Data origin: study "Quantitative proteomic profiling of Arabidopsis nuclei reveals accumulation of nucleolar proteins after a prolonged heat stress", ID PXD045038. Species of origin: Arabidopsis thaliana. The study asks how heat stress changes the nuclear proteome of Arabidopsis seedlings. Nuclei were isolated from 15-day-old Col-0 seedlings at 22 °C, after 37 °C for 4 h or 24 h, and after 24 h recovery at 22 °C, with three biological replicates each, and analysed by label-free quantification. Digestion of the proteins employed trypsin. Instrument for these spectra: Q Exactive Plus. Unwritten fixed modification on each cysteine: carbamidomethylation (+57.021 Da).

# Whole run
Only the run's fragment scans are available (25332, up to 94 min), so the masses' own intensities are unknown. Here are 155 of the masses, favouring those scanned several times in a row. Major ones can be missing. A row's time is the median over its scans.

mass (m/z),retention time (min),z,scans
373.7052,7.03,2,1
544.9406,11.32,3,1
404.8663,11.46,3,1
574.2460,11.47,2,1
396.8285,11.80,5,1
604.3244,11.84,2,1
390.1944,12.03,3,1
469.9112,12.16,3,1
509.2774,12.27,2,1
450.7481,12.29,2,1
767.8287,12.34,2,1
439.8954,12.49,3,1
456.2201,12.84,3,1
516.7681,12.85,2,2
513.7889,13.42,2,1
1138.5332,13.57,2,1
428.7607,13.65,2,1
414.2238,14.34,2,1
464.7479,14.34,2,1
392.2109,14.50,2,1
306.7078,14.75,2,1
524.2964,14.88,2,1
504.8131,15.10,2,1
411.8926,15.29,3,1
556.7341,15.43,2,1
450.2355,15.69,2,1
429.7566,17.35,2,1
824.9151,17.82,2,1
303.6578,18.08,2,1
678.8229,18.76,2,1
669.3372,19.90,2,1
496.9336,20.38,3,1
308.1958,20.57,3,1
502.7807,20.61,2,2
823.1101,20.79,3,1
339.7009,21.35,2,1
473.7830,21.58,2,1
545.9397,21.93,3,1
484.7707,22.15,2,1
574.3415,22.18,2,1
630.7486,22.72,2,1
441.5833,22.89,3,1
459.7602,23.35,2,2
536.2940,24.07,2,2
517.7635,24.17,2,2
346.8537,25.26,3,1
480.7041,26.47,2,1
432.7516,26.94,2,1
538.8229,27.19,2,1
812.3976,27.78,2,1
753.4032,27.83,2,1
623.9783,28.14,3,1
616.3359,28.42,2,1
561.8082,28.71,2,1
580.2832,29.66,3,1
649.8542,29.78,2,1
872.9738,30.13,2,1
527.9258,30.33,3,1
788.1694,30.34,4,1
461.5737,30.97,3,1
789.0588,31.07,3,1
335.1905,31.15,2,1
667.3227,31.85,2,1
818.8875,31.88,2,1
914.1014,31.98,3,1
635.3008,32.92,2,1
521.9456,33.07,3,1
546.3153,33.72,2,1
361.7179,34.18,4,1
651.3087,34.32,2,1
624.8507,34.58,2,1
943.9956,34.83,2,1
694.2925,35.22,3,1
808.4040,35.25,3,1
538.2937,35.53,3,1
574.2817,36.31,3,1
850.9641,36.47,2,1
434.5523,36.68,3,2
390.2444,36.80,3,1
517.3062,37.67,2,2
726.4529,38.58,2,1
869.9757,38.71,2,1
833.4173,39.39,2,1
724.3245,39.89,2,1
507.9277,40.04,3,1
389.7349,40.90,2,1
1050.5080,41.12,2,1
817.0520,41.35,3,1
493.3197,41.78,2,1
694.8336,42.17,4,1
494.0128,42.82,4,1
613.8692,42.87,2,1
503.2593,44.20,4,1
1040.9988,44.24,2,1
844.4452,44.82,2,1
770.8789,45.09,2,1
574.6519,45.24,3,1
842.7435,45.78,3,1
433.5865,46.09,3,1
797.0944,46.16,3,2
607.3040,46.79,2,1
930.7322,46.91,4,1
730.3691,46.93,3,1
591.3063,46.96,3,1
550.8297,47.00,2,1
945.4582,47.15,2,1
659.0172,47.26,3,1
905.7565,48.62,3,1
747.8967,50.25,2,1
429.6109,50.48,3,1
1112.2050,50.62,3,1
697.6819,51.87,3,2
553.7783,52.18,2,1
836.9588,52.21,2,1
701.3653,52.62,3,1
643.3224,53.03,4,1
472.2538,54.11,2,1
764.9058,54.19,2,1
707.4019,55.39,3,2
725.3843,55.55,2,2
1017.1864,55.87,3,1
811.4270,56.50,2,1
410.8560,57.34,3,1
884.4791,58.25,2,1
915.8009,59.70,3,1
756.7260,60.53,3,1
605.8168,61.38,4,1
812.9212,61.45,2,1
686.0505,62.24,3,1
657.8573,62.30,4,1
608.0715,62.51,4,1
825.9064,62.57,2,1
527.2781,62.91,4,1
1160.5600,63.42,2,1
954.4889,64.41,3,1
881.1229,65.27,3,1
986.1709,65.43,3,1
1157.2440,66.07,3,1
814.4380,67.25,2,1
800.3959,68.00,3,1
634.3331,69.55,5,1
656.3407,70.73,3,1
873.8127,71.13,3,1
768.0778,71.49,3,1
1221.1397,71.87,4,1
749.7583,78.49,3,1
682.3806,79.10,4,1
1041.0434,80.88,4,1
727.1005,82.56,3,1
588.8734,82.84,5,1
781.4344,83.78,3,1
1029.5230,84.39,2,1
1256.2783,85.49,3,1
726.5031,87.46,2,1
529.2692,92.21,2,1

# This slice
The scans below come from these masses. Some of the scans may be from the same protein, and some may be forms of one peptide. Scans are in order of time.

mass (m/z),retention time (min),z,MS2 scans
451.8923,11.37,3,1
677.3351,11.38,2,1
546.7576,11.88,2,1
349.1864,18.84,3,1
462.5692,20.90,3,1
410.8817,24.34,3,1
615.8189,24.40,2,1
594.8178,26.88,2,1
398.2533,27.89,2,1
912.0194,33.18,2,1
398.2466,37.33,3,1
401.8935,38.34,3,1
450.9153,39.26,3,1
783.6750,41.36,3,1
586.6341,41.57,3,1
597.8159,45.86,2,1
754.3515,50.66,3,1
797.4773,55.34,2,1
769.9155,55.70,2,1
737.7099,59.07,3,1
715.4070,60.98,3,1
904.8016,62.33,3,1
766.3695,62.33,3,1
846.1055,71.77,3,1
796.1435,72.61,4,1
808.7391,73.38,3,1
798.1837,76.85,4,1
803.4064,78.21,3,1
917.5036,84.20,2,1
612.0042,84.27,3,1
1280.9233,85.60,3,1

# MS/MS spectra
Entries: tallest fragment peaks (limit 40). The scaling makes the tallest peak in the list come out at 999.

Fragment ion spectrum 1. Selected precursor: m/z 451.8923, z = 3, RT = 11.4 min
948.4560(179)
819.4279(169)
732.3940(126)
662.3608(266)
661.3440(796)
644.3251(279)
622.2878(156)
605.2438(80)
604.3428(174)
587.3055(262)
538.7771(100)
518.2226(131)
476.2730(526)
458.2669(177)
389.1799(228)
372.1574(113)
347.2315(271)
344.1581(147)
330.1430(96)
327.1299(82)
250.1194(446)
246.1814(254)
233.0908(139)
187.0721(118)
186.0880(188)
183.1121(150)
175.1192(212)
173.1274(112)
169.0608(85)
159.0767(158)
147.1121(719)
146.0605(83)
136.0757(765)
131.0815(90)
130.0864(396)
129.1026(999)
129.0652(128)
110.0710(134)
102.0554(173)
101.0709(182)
Best hit: NYKESAGQETVK
Match probability: 99%
From: Proteasome subunit alpha type-7-A (PAD1, P30186)
Fragment ions: {"147.1121": "y1", "246.1814": "y2", "347.2315": "y3", "476.2730": "y4", "661.3440": "y6", "732.3940": "y7", "819.4279": "y8", "948.4560": "y9", "538.7771": "y10++", "622.2878": "b5", "129.1026": "y1-H2O", "130.0864": "y1-NH3", "458.2669": "y4-H2O", "587.3055": "y5-NH3", "644.3251": "y6-NH3", "389.1799": "b3-NH3", "518.2226": "b4-NH3", "250.1194": "a2", "129.0652": "internal-AG", "131.0815": "internal-SA-CO", "159.0767": "internal-SA", "186.0880": "internal-GQ", "344.1581": "internal-SAGQ", "101.0709": "immonium Q", "102.0554": "immonium E", "136.0757": "immonium Y"}

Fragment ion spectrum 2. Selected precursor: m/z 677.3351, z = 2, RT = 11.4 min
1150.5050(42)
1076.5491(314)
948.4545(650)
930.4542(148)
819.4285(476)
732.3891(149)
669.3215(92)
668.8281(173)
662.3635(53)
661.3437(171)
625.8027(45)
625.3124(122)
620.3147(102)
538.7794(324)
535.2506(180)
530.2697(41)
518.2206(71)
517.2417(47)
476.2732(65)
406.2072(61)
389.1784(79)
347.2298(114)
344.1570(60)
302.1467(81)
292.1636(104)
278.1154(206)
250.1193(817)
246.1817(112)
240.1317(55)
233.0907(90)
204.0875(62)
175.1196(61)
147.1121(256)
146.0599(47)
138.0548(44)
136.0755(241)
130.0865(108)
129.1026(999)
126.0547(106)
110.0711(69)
Same neutral mass as scan 1, in a different charge state and at about the same time. Shared peaks include scan 1's y2, y3, y4, y6, y7, y8, y9 and y10++.
Best hit: NYKESAGQETVK
Match probability: 99%
From: Proteasome subunit alpha type-7-A (PAD1, P30186)
Fragment ions: {"147.1121": "y1", "246.1817": "y2", "347.2298": "y3", "476.2732": "y4", "661.3437": "y6", "732.3891": "y7", "819.4285": "y8", "948.4545": "y9", "1076.5491": "y10", "538.7794": "y10++", "620.3147": "y11++", "278.1154": "b2", "406.2072": "b3", "535.2506": "b4", "129.1026": "y1-H2O", "130.0865": "y1-NH3", "930.4542": "y9-H2O", "530.2697": "y10-NH3++", "389.1784": "b3-NH3", "517.2417": "b4-H2O", "518.2206": "b4-NH3", "250.1193": "a2", "668.8281": "precursor-NH3++", "292.1636": "internal-YK", "344.1570": "internal-SAGQ", "136.0755": "immonium Y"}

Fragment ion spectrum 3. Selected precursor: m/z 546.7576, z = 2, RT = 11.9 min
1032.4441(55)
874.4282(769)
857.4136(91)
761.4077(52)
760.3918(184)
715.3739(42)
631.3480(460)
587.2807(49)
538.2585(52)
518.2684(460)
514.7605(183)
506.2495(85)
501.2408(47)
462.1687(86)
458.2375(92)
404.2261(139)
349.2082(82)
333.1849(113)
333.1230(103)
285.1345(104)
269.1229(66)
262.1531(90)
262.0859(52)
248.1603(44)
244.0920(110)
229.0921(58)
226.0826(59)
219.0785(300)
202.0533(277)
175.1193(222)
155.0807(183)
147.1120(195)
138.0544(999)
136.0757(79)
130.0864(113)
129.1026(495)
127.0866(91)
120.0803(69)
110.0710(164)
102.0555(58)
Best hit: AM(+15.99)NEINAASR
Match probability: 99%
From: Hypersensitive-induced response protein 2 (HIR2, Q9CAR7)
Fragment ions: {"175.1193": "y1", "262.1531": "y2", "333.1849": "y3", "404.2261": "y4", "518.2684": "y5", "631.3480": "y6", "760.3918": "y7", "874.4282": "y8", "219.0785": "b2", "333.1230": "b3", "462.1687": "b4", "501.2408": "y5-NH3", "857.4136": "y8-NH3", "155.0807": "b2-CH4SO", "269.1229": "b3-CH4SO", "514.7605": "precursor-CH4SO++", "226.0826": "internal-NE-H2O", "244.0920": "internal-NE", "262.0859": "internal-M(+15.99)N", "102.0555": "immonium E"}

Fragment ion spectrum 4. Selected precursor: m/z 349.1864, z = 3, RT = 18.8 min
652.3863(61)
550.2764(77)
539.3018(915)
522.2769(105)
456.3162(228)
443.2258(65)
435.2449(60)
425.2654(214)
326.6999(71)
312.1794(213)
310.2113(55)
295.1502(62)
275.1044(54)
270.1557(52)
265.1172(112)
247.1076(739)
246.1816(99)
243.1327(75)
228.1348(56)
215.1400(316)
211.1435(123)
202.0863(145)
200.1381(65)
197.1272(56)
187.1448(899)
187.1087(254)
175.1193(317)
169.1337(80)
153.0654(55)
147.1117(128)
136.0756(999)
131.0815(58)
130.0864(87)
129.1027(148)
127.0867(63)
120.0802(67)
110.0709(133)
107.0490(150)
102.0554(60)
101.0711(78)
Best hit: EYTINLHR
Match probability: 99%
From: Large ribosomal subunit protein eL31z (RPL31A, Q9SLL7) (or a close relative)
Fragment ions: {"175.1193": "y1", "312.1794": "y2", "425.2654": "y3", "539.3018": "y4", "270.1557": "y4++", "652.3863": "y5", "326.6999": "y5++", "295.1502": "y2-NH3", "522.2769": "y4-NH3", "275.1044": "b2-H2O", "102.0554": "a1", "265.1172": "a2", "187.1448": "internal-TI-CO", "197.1272": "internal-TI-H2O", "200.1381": "internal-IN-CO", "215.1400": "internal-TI", "228.1348": "internal-IN", "110.0709": "immonium H", "136.0756": "immonium Y"}

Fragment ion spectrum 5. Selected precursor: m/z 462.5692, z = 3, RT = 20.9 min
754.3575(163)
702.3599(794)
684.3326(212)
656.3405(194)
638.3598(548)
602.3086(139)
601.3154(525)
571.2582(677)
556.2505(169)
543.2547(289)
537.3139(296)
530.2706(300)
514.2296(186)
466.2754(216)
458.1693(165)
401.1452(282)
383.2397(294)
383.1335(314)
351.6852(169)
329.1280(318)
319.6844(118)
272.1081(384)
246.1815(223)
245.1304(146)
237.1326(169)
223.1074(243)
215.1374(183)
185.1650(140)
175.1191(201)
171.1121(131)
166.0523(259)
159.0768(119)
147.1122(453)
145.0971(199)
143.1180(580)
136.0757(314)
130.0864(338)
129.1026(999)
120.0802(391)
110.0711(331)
Best hit: GAAGAGGLFPMPDPK
Match probability: 60%
From: Calcium load-activated calcium channel (Q8LDF3), if the peptide is right
Fragment ions: {"147.1122": "y1", "684.3326": "y6", "702.3599": "b9", "129.1026": "y1-H2O", "130.0864": "y1-NH3", "120.0802": "immonium F"}

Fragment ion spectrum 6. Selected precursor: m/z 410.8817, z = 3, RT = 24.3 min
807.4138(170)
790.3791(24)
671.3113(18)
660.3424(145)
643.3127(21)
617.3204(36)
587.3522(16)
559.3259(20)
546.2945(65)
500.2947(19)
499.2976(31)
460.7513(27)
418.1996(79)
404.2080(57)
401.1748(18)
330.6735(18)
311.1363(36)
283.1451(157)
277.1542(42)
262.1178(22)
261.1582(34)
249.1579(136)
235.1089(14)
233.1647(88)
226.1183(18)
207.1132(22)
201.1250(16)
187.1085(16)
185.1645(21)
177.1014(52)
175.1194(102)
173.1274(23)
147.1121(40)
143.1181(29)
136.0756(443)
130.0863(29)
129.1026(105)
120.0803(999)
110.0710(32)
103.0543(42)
Best hit: FYIFNKNER
Match probability: 99%
From: MATH domain-containing protein (At3g20370, A0A384KW99)
Fragment ions: {"175.1194": "y1", "418.1996": "y3", "546.2945": "y4", "660.3424": "y5", "330.6735": "y5++", "807.4138": "y6", "404.2080": "y6++", "460.7513": "y7++", "311.1363": "b2", "401.1748": "y3-NH3", "643.3127": "y5-NH3", "790.3791": "y6-NH3", "283.1451": "a2", "233.1647": "internal-IF-CO", "249.1579": "internal-YI-CO", "261.1582": "internal-IF", "262.1178": "internal-FN", "277.1542": "internal-YI", "120.0803": "immonium F", "136.0756": "immonium Y"}

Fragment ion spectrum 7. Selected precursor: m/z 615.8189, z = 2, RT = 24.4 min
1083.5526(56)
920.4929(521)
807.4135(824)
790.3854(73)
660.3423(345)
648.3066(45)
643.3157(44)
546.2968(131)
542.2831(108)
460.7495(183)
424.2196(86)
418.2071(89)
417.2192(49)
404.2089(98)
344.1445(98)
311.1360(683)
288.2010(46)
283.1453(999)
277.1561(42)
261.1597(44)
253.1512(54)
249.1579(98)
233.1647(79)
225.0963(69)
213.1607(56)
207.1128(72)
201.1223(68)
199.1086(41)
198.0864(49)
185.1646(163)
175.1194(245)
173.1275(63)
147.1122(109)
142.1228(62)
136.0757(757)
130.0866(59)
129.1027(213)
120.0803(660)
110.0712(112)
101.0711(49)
The same neutral mass as scan 6, at another charge and at about the same time. The peaks in common include that scan's b2, y1, y3, y4, y5, y6, y6++ and y7++.
Best hit: FYIFNKNER
Match probability: 99%
From: MATH domain-containing protein (At3g20370, A0A384KW99)
Fragment ions: {"175.1194": "y1", "418.2071": "y3", "546.2968": "y4", "660.3423": "y5", "807.4135": "y6", "404.2089": "y6++", "920.4929": "y7", "460.7495": "y7++", "1083.5526": "y8", "542.2831": "y8++", "311.1360": "b2", "424.2196": "b3", "643.3157": "y5-NH3", "790.3854": "y6-NH3", "283.1453": "a2", "233.1647": "internal-IF-CO", "249.1579": "internal-YI-CO", "261.1597": "internal-IF", "277.1561": "internal-YI", "120.0803": "immonium F", "136.0757": "immonium Y"}

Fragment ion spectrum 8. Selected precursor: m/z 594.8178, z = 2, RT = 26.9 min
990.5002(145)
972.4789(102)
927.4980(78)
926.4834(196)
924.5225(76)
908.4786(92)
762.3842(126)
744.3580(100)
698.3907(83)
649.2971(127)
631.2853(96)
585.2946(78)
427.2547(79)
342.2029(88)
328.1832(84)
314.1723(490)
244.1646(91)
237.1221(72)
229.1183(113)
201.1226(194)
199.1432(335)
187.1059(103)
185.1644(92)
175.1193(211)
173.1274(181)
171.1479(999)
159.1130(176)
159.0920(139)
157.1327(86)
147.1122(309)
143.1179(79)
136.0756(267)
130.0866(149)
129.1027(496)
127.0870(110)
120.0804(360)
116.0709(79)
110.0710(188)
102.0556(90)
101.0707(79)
Best hit: none found

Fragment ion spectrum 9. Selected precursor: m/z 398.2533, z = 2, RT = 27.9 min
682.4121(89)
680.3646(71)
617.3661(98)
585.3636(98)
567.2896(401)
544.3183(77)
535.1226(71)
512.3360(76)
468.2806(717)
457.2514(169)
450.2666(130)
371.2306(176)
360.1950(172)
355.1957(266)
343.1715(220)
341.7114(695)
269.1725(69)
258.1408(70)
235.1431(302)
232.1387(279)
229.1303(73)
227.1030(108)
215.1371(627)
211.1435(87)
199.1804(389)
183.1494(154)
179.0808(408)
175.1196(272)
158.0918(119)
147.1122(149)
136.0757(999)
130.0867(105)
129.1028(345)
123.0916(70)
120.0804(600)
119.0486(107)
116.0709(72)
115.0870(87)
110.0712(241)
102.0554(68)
Best hit: LPEKIPV
Match probability: 90%
From: ATP-sulfurylase 3, chloroplastic (APS3, O23324)
Fragment ions: {"215.1371": "y2", "585.3636": "y5", "682.4121": "y6", "341.7114": "y6++", "211.1435": "b2", "468.2806": "b4", "450.2666": "b4-H2O", "183.1494": "a2", "355.1957": "internal-PEK", "371.2306": "internal-EKI", "102.0554": "immonium E"}

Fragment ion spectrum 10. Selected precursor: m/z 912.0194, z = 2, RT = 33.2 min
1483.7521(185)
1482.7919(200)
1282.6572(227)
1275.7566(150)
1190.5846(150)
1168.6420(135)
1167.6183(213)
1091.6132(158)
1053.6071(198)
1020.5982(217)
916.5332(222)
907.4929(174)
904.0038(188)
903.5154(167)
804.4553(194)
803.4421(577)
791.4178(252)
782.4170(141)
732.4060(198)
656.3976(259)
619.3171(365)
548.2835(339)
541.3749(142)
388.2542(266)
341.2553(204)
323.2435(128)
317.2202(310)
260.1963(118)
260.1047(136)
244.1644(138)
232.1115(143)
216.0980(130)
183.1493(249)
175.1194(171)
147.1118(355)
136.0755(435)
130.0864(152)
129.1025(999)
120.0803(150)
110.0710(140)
Best hit: KIVSLDNHIALACAGLK
Match probability: 99%
From: Proteasome subunit alpha type-7-A (PAD1, P30186) (or a close relative)
Fragment ions: {"147.1118": "y1", "260.1963": "y2", "317.2202": "y3", "388.2542": "y4", "548.2835": "y5", "619.3171": "y6", "732.4060": "y7", "803.4421": "y8", "916.5332": "y9", "1053.6071": "y10", "1167.6183": "y11", "1282.6572": "y12", "1482.7919": "y14", "791.4178": "y15++", "341.2553": "b3", "541.3749": "b5", "656.3976": "b6", "907.4929": "b8", "1020.5982": "b9", "1091.6132": "b10", "1275.7566": "b12", "782.4170": "b15++", "129.1025": "y1-H2O", "130.0864": "y1-NH3", "323.2435": "b3-H2O", "903.5154": "precursor-NH3++", "110.0710": "immonium H"}

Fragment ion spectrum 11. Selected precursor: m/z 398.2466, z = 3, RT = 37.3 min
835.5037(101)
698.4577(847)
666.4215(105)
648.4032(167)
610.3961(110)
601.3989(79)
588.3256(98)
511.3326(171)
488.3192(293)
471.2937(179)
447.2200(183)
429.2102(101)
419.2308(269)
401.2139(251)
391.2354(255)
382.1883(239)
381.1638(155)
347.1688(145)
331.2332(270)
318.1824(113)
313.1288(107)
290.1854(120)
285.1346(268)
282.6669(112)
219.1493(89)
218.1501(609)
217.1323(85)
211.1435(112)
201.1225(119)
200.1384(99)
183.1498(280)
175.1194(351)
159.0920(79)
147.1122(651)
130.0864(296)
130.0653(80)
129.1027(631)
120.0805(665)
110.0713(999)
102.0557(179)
Best hit: LPFHPITIVR
Match probability: 99%
From: Calcium load-activated calcium channel (Q8LDF3)
Fragment ions: {"175.1194": "y1", "488.3192": "y4", "601.3989": "y5", "698.4577": "y6", "835.5037": "y7", "211.1435": "b2", "471.2937": "y4-NH3", "183.1498": "a2", "382.1883": "internal-PFH", "110.0713": "immonium H", "120.0805": "immonium F"}

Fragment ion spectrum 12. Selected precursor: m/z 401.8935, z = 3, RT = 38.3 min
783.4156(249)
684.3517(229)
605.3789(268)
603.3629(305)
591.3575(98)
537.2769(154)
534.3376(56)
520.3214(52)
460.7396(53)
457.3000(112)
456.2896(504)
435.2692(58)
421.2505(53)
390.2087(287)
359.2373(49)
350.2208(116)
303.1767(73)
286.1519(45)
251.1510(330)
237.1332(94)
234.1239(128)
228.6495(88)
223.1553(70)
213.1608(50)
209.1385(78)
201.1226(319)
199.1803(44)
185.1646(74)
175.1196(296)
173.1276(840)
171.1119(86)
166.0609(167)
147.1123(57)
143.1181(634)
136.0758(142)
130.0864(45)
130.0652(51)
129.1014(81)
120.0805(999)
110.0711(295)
Best hit: GLIHVFFSQR
Match probability: 99%
From: Peroxisomal fatty acid beta-oxidation multifunctional protein MFP2 (MFP2, Q9ZPI5)
Fragment ions: {"175.1196": "y1", "303.1767": "y2", "390.2087": "y3", "537.2769": "y4", "684.3517": "y5", "783.4156": "y6", "460.7396": "y7++", "171.1119": "b2", "421.2505": "b4", "520.3214": "b5", "286.1519": "y2-NH3", "143.1181": "a2", "209.1385": "internal-HV-CO", "223.1553": "internal-IH-CO", "237.1332": "internal-HV", "251.1510": "internal-IH", "350.2208": "internal-IHV", "110.0711": "immonium H", "120.0805": "immonium F"}

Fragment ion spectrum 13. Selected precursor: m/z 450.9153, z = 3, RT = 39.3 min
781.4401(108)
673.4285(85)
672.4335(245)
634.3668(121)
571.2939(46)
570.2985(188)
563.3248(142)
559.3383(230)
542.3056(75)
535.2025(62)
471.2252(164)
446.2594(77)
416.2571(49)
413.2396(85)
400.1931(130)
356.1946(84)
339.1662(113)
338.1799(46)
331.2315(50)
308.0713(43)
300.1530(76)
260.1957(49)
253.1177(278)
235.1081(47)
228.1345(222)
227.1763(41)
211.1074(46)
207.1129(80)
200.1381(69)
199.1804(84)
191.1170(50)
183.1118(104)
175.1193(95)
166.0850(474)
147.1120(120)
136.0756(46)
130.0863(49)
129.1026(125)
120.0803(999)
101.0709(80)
Best hit: RGADAVFAFQLR
Match probability: 99%
From: ATP-sulfurylase 3, chloroplastic (APS3, O23324) (or a close relative)
Fragment ions: {"175.1193": "y1", "416.2571": "y3", "563.3248": "y4", "634.3668": "y5", "781.4401": "y6", "356.1946": "y9+++", "400.1931": "b4", "471.2252": "b5", "570.2985": "b6", "542.3056": "a6", "101.0709": "immonium Q", "120.0803": "immonium F"}

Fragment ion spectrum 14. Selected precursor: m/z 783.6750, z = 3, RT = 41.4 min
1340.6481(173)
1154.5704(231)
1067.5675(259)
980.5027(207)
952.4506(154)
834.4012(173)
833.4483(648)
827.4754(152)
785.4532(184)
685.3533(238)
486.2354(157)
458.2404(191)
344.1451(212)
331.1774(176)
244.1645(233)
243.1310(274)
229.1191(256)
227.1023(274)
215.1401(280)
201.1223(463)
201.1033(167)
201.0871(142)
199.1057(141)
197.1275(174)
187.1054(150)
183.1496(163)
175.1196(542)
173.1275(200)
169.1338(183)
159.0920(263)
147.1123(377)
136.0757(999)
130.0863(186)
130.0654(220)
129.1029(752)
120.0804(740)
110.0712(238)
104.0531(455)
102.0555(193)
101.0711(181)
Best hit: not identified

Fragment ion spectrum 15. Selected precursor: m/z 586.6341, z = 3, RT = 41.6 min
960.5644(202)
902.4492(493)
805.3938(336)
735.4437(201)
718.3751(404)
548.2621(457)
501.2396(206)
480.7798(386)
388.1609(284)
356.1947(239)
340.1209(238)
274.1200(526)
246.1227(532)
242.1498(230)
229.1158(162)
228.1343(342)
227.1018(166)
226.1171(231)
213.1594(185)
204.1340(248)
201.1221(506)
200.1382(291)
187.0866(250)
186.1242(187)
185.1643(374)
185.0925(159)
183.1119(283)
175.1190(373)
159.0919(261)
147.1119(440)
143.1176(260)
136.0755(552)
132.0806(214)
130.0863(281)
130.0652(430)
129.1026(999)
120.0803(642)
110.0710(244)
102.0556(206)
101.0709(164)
Best hit: SWNIQINPSGLGTGEGK
Match probability: 99%
From: MATH domain-containing protein (At3g20370, A0A384KW99)
Fragment ions: {"147.1119": "y1", "204.1340": "y2", "246.1227": "y5++", "548.2621": "y6", "718.3751": "y8", "805.3938": "y9", "902.4492": "y10", "274.1200": "b2", "388.1609": "b3", "501.2396": "b4", "129.1026": "y1-H2O", "130.0863": "y1-NH3", "186.1242": "y2-H2O", "187.0866": "y4-NH3++", "228.1343": "internal-GLG", "101.0709": "immonium Q", "102.0556": "immonium E", "159.0919": "immonium W"}

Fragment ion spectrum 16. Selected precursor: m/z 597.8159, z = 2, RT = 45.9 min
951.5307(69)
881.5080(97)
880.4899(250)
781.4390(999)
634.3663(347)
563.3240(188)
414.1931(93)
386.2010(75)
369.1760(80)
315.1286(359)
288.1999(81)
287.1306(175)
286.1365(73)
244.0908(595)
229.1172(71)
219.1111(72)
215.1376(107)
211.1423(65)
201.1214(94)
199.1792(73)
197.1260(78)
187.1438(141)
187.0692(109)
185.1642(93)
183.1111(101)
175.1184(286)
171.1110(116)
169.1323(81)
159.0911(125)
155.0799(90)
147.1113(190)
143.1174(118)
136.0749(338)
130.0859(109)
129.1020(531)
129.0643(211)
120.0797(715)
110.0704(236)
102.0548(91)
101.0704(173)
Compared with scan 13, this peptide measures about 156.11 Da lighter. Recurring here: scan 13's y1, y4, y5 and y6. Moved by the same mass: that scan's b4 to 244.0908 (b3 here), b6 to 414.1931 (b5 here).
Best hit: GADAVFAFQLR
Match probability: 99%
From: ATP-sulfurylase 3, chloroplastic (APS3, O23324) (or a close relative)
Fragment ions: {"175.1184": "y1", "288.1999": "y2", "563.3240": "y4", "634.3663": "y5", "781.4390": "y6", "880.4899": "y7", "951.5307": "y8", "129.0643": "b2", "244.0908": "b3", "315.1286": "b4", "414.1931": "b5", "101.0704": "a2", "287.1306": "a4", "386.2010": "a5", "143.1174": "internal-AV-CO", "171.1110": "internal-AV", "187.0692": "internal-AD", "219.1111": "internal-FA", "286.1365": "internal-DAV", "120.0797": "immonium F"}

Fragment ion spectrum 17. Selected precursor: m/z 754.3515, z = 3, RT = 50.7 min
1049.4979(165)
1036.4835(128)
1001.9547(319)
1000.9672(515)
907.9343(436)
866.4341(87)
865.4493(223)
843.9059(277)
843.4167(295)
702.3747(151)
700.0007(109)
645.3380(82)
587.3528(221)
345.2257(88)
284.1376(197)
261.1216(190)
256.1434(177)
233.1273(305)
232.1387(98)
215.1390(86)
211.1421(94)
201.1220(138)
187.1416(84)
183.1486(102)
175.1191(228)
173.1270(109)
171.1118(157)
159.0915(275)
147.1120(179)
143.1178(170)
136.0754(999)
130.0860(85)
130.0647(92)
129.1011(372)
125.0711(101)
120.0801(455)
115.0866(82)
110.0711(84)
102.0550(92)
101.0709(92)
Best hit: YPWEGSERDYIYDELLGR
Match probability: 99%
From: Eukaryotic translation initiation factor 2 subunit beta (EIF2B, Q41969)
Fragment ions: {"175.1191": "y1", "232.1387": "y2", "345.2257": "y3", "587.3528": "y5", "702.3747": "y6", "865.4493": "y7", "843.4167": "y14++", "907.9343": "y15++", "1000.9672": "y16++", "1049.4979": "y17++", "700.0007": "y17+++", "261.1216": "b2", "233.1273": "a2", "143.1178": "internal-LG-CO", "171.1118": "internal-LG", "256.1434": "internal-PW-CO", "284.1376": "internal-PW", "102.0550": "immonium E", "136.0754": "immonium Y", "159.0915": "immonium W"}

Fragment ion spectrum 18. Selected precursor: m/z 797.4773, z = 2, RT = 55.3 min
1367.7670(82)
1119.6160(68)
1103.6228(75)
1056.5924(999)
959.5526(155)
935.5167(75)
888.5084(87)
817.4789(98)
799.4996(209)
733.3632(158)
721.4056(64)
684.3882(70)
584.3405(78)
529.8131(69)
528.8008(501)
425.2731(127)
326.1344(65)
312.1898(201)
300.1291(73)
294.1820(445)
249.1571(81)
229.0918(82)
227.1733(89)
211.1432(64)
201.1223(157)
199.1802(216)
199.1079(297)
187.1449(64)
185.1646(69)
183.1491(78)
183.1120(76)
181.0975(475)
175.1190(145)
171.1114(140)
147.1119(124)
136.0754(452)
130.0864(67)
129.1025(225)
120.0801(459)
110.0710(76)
Best hit: LIPTLPPLDITTTAK
Match probability: 90%
From: CASP-like protein 1E2 (At4g15620, O23413)
Fragment ions: {"147.1119": "y1", "1056.5924": "y10", "528.8008": "y10++", "1367.7670": "y13", "684.3882": "y13++", "227.1733": "b2", "425.2731": "b4", "129.1025": "y1-H2O", "130.0864": "y1-NH3", "201.1223": "y2-NH3", "199.1802": "a2", "294.1820": "internal-IPT-H2O", "312.1898": "internal-IPT"}

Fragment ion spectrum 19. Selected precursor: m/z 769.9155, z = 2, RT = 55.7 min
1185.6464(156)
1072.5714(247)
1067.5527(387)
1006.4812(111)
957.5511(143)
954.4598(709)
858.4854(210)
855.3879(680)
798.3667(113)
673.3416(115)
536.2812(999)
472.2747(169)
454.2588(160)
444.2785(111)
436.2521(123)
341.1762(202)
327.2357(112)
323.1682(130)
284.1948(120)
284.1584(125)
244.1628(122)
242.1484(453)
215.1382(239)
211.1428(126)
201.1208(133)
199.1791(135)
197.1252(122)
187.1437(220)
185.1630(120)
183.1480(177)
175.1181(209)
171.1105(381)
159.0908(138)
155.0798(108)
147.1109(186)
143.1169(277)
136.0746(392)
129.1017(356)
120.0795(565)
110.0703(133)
Best hit: GLSTLIVGFDPYTR
Match probability: 99%
From: Proteasome subunit alpha type-7-A (PAD1, P30186)
Fragment ions: {"175.1181": "y1", "536.2812": "y4", "798.3667": "y6", "855.3879": "y7", "954.4598": "y8", "1067.5527": "y9", "171.1105": "b2", "472.2747": "b5", "341.1762": "b4-H2O", "454.2588": "b5-H2O", "143.1169": "a2", "444.2785": "a5", "187.1437": "internal-TL-CO", "197.1252": "internal-TL-H2O", "201.1208": "internal-LS", "215.1382": "internal-TL", "120.0795": "immonium F", "136.0746": "immonium Y"}

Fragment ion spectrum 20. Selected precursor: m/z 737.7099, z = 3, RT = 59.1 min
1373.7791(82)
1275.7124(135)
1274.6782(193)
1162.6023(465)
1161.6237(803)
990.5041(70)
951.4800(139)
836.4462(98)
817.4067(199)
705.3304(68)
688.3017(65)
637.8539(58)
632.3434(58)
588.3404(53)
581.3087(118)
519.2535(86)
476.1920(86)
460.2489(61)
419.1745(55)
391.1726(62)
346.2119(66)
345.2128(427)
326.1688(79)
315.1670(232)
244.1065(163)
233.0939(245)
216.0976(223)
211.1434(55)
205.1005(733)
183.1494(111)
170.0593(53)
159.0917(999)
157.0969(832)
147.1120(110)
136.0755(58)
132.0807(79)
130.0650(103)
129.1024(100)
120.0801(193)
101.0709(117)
Best hit: TMWGFSQVLPIDTFKDPTK
Match probability: 99%
From: MATH domain-containing protein (At3g20370, A0A384KW99)
Fragment ions: {"147.1120": "y1", "345.2128": "y3", "460.2489": "y4", "588.3404": "y5", "836.4462": "y7", "951.4800": "y8", "1161.6237": "y10", "581.3087": "y10++", "1274.6782": "y11", "637.8539": "y11++", "1373.7791": "y12", "233.0939": "b2", "419.1745": "b3", "476.1920": "b4", "129.1024": "y1-H2O", "205.1005": "a2", "391.1726": "a3", "183.1494": "internal-LP-CO", "211.1434": "internal-LP", "216.0976": "internal-SQ", "244.1065": "internal-WG", "315.1670": "internal-SQV", "326.1688": "internal-PID", "101.0709": "immonium Q", "120.0801": "immonium F", "159.0917": "immonium W"}

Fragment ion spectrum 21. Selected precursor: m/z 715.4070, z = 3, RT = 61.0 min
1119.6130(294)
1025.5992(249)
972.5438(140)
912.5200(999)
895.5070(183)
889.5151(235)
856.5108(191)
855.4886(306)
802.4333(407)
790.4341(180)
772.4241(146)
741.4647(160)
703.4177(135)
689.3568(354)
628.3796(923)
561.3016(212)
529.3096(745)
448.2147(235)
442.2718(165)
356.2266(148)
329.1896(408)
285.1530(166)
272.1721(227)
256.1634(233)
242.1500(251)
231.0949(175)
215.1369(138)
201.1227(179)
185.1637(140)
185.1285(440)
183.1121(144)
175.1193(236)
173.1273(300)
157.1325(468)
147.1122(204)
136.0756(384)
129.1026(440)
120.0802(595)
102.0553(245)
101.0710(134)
Best hit: KQVFSLSVTEIGNLVSLGPR
Match probability: 99%
From: Single-stranded DNA-binding protein WHY3, chloroplastic (WHY3, Q66GR6)
Fragment ions: {"175.1193": "y1", "272.1721": "y2", "329.1896": "y3", "442.2718": "y4", "529.3096": "y5", "628.3796": "y6", "741.4647": "y7", "855.4886": "y8", "912.5200": "y9", "1025.5992": "y10", "356.2266": "b3", "703.4177": "b6", "790.4341": "b7", "889.5151": "b8", "1119.6130": "b10", "895.5070": "y9-NH3", "120.0802": "b2-H2O++", "772.4241": "b7-H2O", "972.5438": "b9-H2O", "173.1273": "internal-SL-CO", "183.1121": "internal-SL-H2O", "201.1227": "internal-SL", "101.0710": "immonium Q", "102.0553": "immonium E"}

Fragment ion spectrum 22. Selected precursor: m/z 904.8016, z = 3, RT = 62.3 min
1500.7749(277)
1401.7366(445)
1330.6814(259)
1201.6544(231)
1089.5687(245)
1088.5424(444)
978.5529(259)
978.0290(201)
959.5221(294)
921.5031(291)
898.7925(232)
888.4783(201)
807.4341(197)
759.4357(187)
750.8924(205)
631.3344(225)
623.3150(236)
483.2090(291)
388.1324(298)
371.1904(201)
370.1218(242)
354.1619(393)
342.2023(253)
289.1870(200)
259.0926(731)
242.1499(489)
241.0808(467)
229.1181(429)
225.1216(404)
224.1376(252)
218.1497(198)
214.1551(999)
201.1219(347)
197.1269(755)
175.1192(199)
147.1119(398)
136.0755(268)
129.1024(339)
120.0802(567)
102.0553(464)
Best hit: QLEEEEIDIIVAEIEAEKAAAEAAK
Match probability: 99%
From: Proteasome subunit alpha type-7-A (PAD1, P30186)
Fragment ions: {"147.1119": "y1", "218.1497": "y2", "289.1870": "y3", "631.3344": "y7", "759.4357": "y8", "888.4783": "y9", "959.5221": "y10", "1088.5424": "y11", "1201.6544": "y12", "1330.6814": "y13", "1401.7366": "y14", "1500.7749": "y15", "750.8924": "y15++", "807.4341": "y16++", "921.5031": "y18++", "978.0290": "y19++", "242.1499": "b2", "371.1904": "b3", "129.1024": "y1-H2O", "201.1219": "y2-NH3", "224.1376": "b2-H2O", "225.1216": "b2-NH3", "354.1619": "b3-NH3", "483.2090": "b4-NH3", "214.1551": "a2", "898.7925": "precursor-H2O+++", "229.1181": "internal-ID", "241.0808": "internal-EE-H2O", "259.0926": "internal-EE", "342.2023": "internal-IDI", "370.1218": "internal-EEE-H2O", "388.1324": "internal-EEE", "102.0553": "immonium E"}

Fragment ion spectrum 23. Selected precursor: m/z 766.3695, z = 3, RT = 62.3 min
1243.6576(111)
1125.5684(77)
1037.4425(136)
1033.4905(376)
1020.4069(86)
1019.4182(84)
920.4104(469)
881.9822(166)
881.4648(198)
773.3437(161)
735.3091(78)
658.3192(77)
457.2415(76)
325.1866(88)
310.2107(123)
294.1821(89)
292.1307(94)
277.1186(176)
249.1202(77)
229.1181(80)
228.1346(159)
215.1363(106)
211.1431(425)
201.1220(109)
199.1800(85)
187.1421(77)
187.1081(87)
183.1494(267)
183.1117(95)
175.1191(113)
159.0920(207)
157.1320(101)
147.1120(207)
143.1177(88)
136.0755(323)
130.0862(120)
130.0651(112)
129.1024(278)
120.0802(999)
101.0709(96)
Best hit: no reliable match

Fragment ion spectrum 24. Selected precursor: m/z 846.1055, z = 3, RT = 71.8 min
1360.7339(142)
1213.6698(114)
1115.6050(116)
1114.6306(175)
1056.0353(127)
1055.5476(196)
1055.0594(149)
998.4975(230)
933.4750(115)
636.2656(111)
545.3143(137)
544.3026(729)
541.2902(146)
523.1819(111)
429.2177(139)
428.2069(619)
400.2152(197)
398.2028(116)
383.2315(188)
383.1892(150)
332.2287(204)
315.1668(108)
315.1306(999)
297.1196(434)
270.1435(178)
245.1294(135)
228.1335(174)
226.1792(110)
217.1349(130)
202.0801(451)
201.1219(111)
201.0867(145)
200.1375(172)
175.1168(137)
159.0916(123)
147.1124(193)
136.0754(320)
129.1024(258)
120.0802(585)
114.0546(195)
Best hit: (+42.01)-ASNIIMFEDIFVVDKLDPDGKK
Match probability: 99%
From: DNA-directed RNA polymerases II, IV and V subunit 8B (NRPB8B, Q9M1A8)
Fragment ions: {"147.1124": "y1", "332.2287": "y3", "544.3026": "y5", "1114.6306": "y10", "1213.6698": "y11", "1360.7339": "y12", "998.4975": "y17++", "1055.0594": "y18++", "114.0546": "b1", "201.0867": "b2", "315.1306": "b3", "428.2069": "b4", "541.2902": "b5", "129.1024": "y1-H2O", "297.1196": "b3-H2O", "400.2152": "a4", "200.1375": "internal-NI-CO", "202.0801": "internal-SN", "217.1349": "internal-IM-CO", "228.1335": "internal-NI", "245.1294": "internal-IM", "315.1668": "internal-SNI", "398.2028": "internal-PDGK", "523.1819": "internal-MFED", "120.0802": "immonium F"}

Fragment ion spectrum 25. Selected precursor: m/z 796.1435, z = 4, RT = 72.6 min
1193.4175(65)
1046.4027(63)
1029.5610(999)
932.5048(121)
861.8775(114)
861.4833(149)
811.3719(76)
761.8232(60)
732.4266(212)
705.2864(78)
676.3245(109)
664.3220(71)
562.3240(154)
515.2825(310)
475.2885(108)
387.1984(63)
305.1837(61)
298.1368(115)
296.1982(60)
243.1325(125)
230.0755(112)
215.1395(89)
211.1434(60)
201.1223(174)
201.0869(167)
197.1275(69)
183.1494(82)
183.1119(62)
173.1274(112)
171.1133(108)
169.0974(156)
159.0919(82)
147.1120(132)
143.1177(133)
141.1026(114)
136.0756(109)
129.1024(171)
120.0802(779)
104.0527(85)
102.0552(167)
Best hit: NDDEDAKEEFFSLVTVAEIPAEGLSGLGTK
Match probability: 90%
From: Large ribosomal subunit protein eL31z (RPL31A, Q9SLL7) (or a close relative)
Fragment ions: {"147.1120": "y1", "305.1837": "y3", "475.2885": "y5", "562.3240": "y6", "732.4266": "y8", "861.4833": "y9", "932.5048": "y10", "1029.5610": "y11", "515.2825": "y11++", "230.0755": "b2", "1046.4027": "b9", "129.1024": "y1-H2O", "201.1223": "y4-NH3++", "705.2864": "b12-H2O++", "761.8232": "b13-H2O++", "861.8775": "b15-H2O++", "141.1026": "internal-PA-CO", "143.1177": "internal-VA-CO", "169.0974": "internal-PA", "171.1133": "internal-VA", "183.1494": "internal-IP-CO", "201.0869": "internal-AE", "211.1434": "internal-IP", "215.1395": "internal-EI-CO", "243.1325": "internal-EI", "102.0552": "immonium E", "120.0802": "immonium F"}

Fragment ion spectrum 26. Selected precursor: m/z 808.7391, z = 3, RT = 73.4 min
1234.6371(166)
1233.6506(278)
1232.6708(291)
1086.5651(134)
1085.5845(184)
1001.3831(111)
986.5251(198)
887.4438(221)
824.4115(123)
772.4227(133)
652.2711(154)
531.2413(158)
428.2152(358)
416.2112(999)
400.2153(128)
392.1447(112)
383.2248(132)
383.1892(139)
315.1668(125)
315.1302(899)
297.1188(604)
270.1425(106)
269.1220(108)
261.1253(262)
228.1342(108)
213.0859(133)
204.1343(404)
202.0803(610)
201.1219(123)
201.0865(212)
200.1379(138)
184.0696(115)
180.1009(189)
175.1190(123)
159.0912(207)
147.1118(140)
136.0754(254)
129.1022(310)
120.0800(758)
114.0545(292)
Relative to scan 24, this peptide measures about 112.10 Da lighter. Shared peaks include that scan's b1, b2, b3, b4 and y1.
Best hit: (+42.01)-ASNIIM(+15.99)FEDIFVVDKLDPDGK
Match probability: 99%
From: DNA-directed RNA polymerases II, IV and V subunit 8B (NRPB8B, Q9M1A8)
Fragment ions: {"147.1118": "y1", "204.1343": "y2", "416.2112": "y4", "531.2413": "y5", "772.4227": "y7", "887.4438": "y8", "986.5251": "y9", "1085.5845": "y10", "1232.6708": "y11", "114.0545": "b1", "201.0865": "b2", "315.1302": "b3", "428.2152": "b4", "129.1022": "y1-H2O", "297.1188": "b3-H2O", "200.1379": "internal-NI-CO", "202.0803": "internal-SN", "213.0859": "internal-DP", "228.1342": "internal-NI", "261.1253": "internal-IM(+15.99)", "315.1668": "internal-SNI", "392.1447": "internal-FED", "120.0800": "immonium F"}

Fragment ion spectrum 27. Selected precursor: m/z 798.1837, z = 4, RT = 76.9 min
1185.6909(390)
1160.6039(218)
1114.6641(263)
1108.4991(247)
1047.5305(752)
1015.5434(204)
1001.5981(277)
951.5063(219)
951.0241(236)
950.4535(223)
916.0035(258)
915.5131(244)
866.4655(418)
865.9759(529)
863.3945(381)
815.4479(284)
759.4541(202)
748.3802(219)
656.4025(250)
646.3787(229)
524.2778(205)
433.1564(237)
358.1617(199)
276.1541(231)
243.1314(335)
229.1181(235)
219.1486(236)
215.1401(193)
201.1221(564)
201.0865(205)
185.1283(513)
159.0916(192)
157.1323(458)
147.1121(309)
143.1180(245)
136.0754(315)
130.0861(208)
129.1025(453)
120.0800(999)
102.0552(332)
Best hit: IATKLEFEDLEAVTSEDIALEILKEIEK
Match probability: 99%
From: Probable inactive shikimate kinase like 1, chloroplastic (SKL1, Q9LW20)
Fragment ions: {"147.1121": "y1", "276.1541": "y2", "646.3787": "y5", "759.4541": "y6", "1001.5981": "y8", "1114.6641": "y9", "1185.6909": "y10", "815.4479": "y14++", "865.9759": "y15++", "915.5131": "y16++", "951.0241": "y17++", "1015.5434": "y18++", "185.1283": "b2", "656.4025": "b6", "1047.5305": "b9", "524.2778": "b9++", "1160.6039": "b10", "129.1025": "y1-H2O", "130.0861": "y1-NH3", "157.1323": "a2", "201.0865": "internal-EA", "201.1221": "internal-VT", "215.1401": "internal-LE-CO", "229.1181": "internal-DL", "243.1314": "internal-LE", "358.1617": "internal-EDL", "433.1564": "internal-TSED", "102.0552": "immonium E", "120.0800": "immonium F"}

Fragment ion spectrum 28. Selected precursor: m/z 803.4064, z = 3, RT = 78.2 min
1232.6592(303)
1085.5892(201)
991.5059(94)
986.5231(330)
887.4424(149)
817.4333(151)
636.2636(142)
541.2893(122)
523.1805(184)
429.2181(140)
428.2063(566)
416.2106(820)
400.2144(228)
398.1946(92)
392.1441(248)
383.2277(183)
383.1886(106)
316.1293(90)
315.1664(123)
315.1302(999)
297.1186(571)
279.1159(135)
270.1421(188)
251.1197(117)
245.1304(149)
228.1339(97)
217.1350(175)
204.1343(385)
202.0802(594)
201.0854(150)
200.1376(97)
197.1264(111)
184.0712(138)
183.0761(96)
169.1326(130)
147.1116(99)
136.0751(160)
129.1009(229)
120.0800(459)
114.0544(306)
Compared with scan 26, this peptide measures about 16.00 Da lighter. Shared peaks include scan 26's b4, y1, y2, y4, y8, y9, y10 and y11.
Best hit: (+42.01)-ASNIIMFEDIFVVDKLDPDGK
Match probability: 99%
From: DNA-directed RNA polymerases II, IV and V subunit 8B (NRPB8B, Q9M1A8)
Fragment ions: {"147.1116": "y1", "204.1343": "y2", "416.2106": "y4", "887.4424": "y8", "986.5231": "y9", "1085.5892": "y10", "1232.6592": "y11", "114.0544": "b1", "201.0854": "b2", "315.1302": "b3", "428.2063": "b4", "541.2893": "b5", "129.1009": "y1-H2O", "183.0761": "b2-H2O", "297.1186": "b3-H2O", "400.2144": "a4", "184.0712": "internal-SN-H2O", "200.1376": "internal-NI-CO", "202.0802": "internal-SN", "217.1350": "internal-IM-CO", "228.1339": "internal-NI", "245.1304": "internal-IM", "251.1197": "internal-MF-CO", "279.1159": "internal-MF", "315.1664": "internal-SNI", "392.1441": "internal-FED", "523.1805": "internal-MFED", "120.0800": "immonium F"}

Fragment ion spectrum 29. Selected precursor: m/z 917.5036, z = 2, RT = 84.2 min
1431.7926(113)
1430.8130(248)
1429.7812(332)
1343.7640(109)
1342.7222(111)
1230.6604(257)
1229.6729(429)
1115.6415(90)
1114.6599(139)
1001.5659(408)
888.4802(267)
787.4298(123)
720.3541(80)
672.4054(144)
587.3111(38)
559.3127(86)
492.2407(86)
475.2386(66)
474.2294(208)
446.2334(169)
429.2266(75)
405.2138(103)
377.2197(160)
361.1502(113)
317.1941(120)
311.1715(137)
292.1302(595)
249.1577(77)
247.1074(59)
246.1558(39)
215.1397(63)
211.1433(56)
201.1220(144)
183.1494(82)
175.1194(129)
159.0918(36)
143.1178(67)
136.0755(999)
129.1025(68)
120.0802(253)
Best hit: AGYISIDIITDLLEAAR
Match probability: 99%
From: Peroxisomal fatty acid beta-oxidation multifunctional protein MFP2 (MFP2, Q9ZPI5)
Fragment ions: {"175.1194": "y1", "246.1558": "y2", "317.1941": "y3", "446.2334": "y4", "559.3127": "y5", "672.4054": "y6", "787.4298": "y7", "888.4802": "y8", "1001.5659": "y9", "1114.6599": "y10", "1229.6729": "y11", "1429.7812": "y13", "292.1302": "b3", "405.2138": "b4", "492.2407": "b5", "720.3541": "b7", "474.2294": "b5-H2O", "587.3111": "b6-H2O", "377.2197": "a4", "201.1220": "internal-IS", "215.1397": "internal-IT", "136.0755": "immonium Y"}

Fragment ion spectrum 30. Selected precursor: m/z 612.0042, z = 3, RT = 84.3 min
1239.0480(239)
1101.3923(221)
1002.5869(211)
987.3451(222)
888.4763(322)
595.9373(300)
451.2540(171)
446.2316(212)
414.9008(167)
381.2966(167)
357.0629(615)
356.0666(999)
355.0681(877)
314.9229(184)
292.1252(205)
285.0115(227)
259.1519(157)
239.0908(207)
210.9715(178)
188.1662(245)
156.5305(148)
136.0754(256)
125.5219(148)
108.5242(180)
Same neutral mass as scan 29, at another charge and at about the same time. Shared peaks include that scan's b3, y4 and y8.
Best hit: AGYISIDIITDLLEAAR
Match probability: 60%
From: Peroxisomal fatty acid beta-oxidation multifunctional protein MFP2 (MFP2, Q9ZPI5), if the peptide is right
Fragment ions: {"446.2316": "y4", "888.4763": "y8", "292.1252": "b3", "136.0754": "immonium Y"}

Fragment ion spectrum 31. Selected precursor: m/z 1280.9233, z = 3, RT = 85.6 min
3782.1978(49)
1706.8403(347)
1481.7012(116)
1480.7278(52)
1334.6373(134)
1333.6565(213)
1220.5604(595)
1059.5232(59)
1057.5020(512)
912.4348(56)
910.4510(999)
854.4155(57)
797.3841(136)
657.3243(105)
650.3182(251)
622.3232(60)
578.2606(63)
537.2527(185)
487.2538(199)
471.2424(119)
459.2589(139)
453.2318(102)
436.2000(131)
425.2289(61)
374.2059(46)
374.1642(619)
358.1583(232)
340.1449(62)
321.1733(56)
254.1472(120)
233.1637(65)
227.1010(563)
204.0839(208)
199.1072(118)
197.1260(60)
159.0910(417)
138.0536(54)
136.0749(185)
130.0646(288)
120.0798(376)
Best hit: ELDIWYNGPGYGEYSWGFPEFIYFPYLTDSSK
Match probability: 90%
From: MATH domain-containing protein (At3g20370, A0A384KW99)
Fragment ions: {"321.1733": "y3", "436.2000": "y4", "537.2527": "y5", "910.4510": "y8", "1057.5020": "y9", "1220.5604": "y10", "1333.6565": "y11", "1480.7278": "y12", "1706.8403": "y14", "358.1583": "b3", "471.2424": "b4", "657.3243": "b5", "340.1449": "b3-H2O", "453.2318": "b4-H2O", "199.1072": "internal-PE-CO", "227.1010": "internal-PE", "374.2059": "internal-PYL", "487.2538": "internal-PEFI", "578.2606": "internal-DIWY", "650.3182": "internal-PEFIY", "797.3841": "internal-PEFIYF", "120.0798": "immonium F", "136.0749": "immonium Y", "159.0910": "immonium W"}

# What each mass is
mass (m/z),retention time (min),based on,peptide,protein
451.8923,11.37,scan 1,NYKESAGQETVK,PAD1
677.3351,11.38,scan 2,NYKESAGQETVK,PAD1
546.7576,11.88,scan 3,AM(+15.99)NEINAASR,HIR2
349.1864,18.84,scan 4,EYTINLHR,RPL31A (or a close relative)
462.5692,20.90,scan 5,GAAGAGGLFPMPDPK (uncertain),"Calcium load-activated calcium channel (Q8LDF3), if the peptide is right"
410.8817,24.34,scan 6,FYIFNKNER,MATH domain-containing protein (A0A384KW99)
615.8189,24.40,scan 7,FYIFNKNER,MATH domain-containing protein (A0A384KW99)
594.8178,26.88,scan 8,no label,-
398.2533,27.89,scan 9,LPEKIPV,APS3
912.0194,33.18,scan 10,KIVSLDNHIALACAGLK,PAD1 (or a close relative)
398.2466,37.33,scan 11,LPFHPITIVR,Calcium load-activated calcium channel (Q8LDF3)
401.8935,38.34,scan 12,GLIHVFFSQR,MFP2
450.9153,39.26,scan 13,RGADAVFAFQLR,APS3 (or a close relative)
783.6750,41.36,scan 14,no label,-
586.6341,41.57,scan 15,SWNIQINPSGLGTGEGK,MATH domain-containing protein (A0A384KW99)
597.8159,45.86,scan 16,GADAVFAFQLR,APS3 (or a close relative)
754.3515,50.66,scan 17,YPWEGSERDYIYDELLGR,EIF2B
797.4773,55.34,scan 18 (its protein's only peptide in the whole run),LIPTLPPLDITTTAK,At4g15620 (rests on one peptide)
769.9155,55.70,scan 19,GLSTLIVGFDPYTR,PAD1
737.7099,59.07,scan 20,TMWGFSQVLPIDTFKDPTK,MATH domain-containing protein (A0A384KW99)
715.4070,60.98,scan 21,KQVFSLSVTEIGNLVSLGPR,WHY3
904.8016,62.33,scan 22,QLEEEEIDIIVAEIEAEKAAAEAAK,PAD1
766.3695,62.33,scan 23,no label,-
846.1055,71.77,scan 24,(+42.01)-ASNIIMFEDIFVVDKLDPDGKK,NRPB8B
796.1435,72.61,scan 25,NDDEDAKEEFFSLVTVAEIPAEGLSGLGTK,RPL31A (or a close relative)
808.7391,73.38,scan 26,(+42.01)-ASNIIM(+15.99)FEDIFVVDKLDPDGK,NRPB8B
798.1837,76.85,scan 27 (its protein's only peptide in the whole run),IATKLEFEDLEAVTSEDIALEILKEIEK,SKL1 (rests on one peptide)
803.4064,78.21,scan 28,(+42.01)-ASNIIMFEDIFVVDKLDPDGK,NRPB8B
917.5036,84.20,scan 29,AGYISIDIITDLLEAAR,MFP2
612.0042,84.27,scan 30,AGYISIDIITDLLEAAR (uncertain),"MFP2, if the peptide is right"
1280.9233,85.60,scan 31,ELDIWYNGPGYGEYSWGFPEFIYFPYLTDSSK,MATH domain-containing protein (A0A384KW99)

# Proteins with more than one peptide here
- Scans 1, 2, 10, 19 and 22: 4 peptides of Proteasome subunit alpha type-7-A (PAD1, P30186). These scans cover residues 62-78, 129-142, 177-188 and 219-243 of its 250 residues. 1 of the peptides could also come from a close relative.
- Scans 4 and 25: 2 peptides of Large ribosomal subunit protein eL31z (RPL31A, Q9SLL7). These scans cover residues 15-22 and 84-113 of its 119 residues. Each could also come from a close relative.
- Scans 6, 7, 15, 20 and 31: 4 peptides of MATH domain-containing protein (At3g20370, A0A384KW99). These scans cover residues 159-167, 185-203, 267-283 and 323-354 of its 379 residues.
- Scans 9, 13 and 16: 3 peptides of ATP-sulfurylase 3, chloroplastic (APS3, O23324). These scans cover residues 240-251 and 459-465 of its 465 residues. 2 of the peptides could also come from a close relative.
- Scans 12 and 29: 2 peptides of Peroxisomal fatty acid beta-oxidation multifunctional protein MFP2 (MFP2, Q9ZPI5). These scans cover residues 86-102 and 285-294 of its 725 residues. Scan 30 may belong here too.
- Scans 24, 26 and 28: 2 peptides of DNA-directed RNA polymerases II, IV and V subunit 8B (NRPB8B, Q9M1A8). These scans cover residues 2-23 of its 146 residues.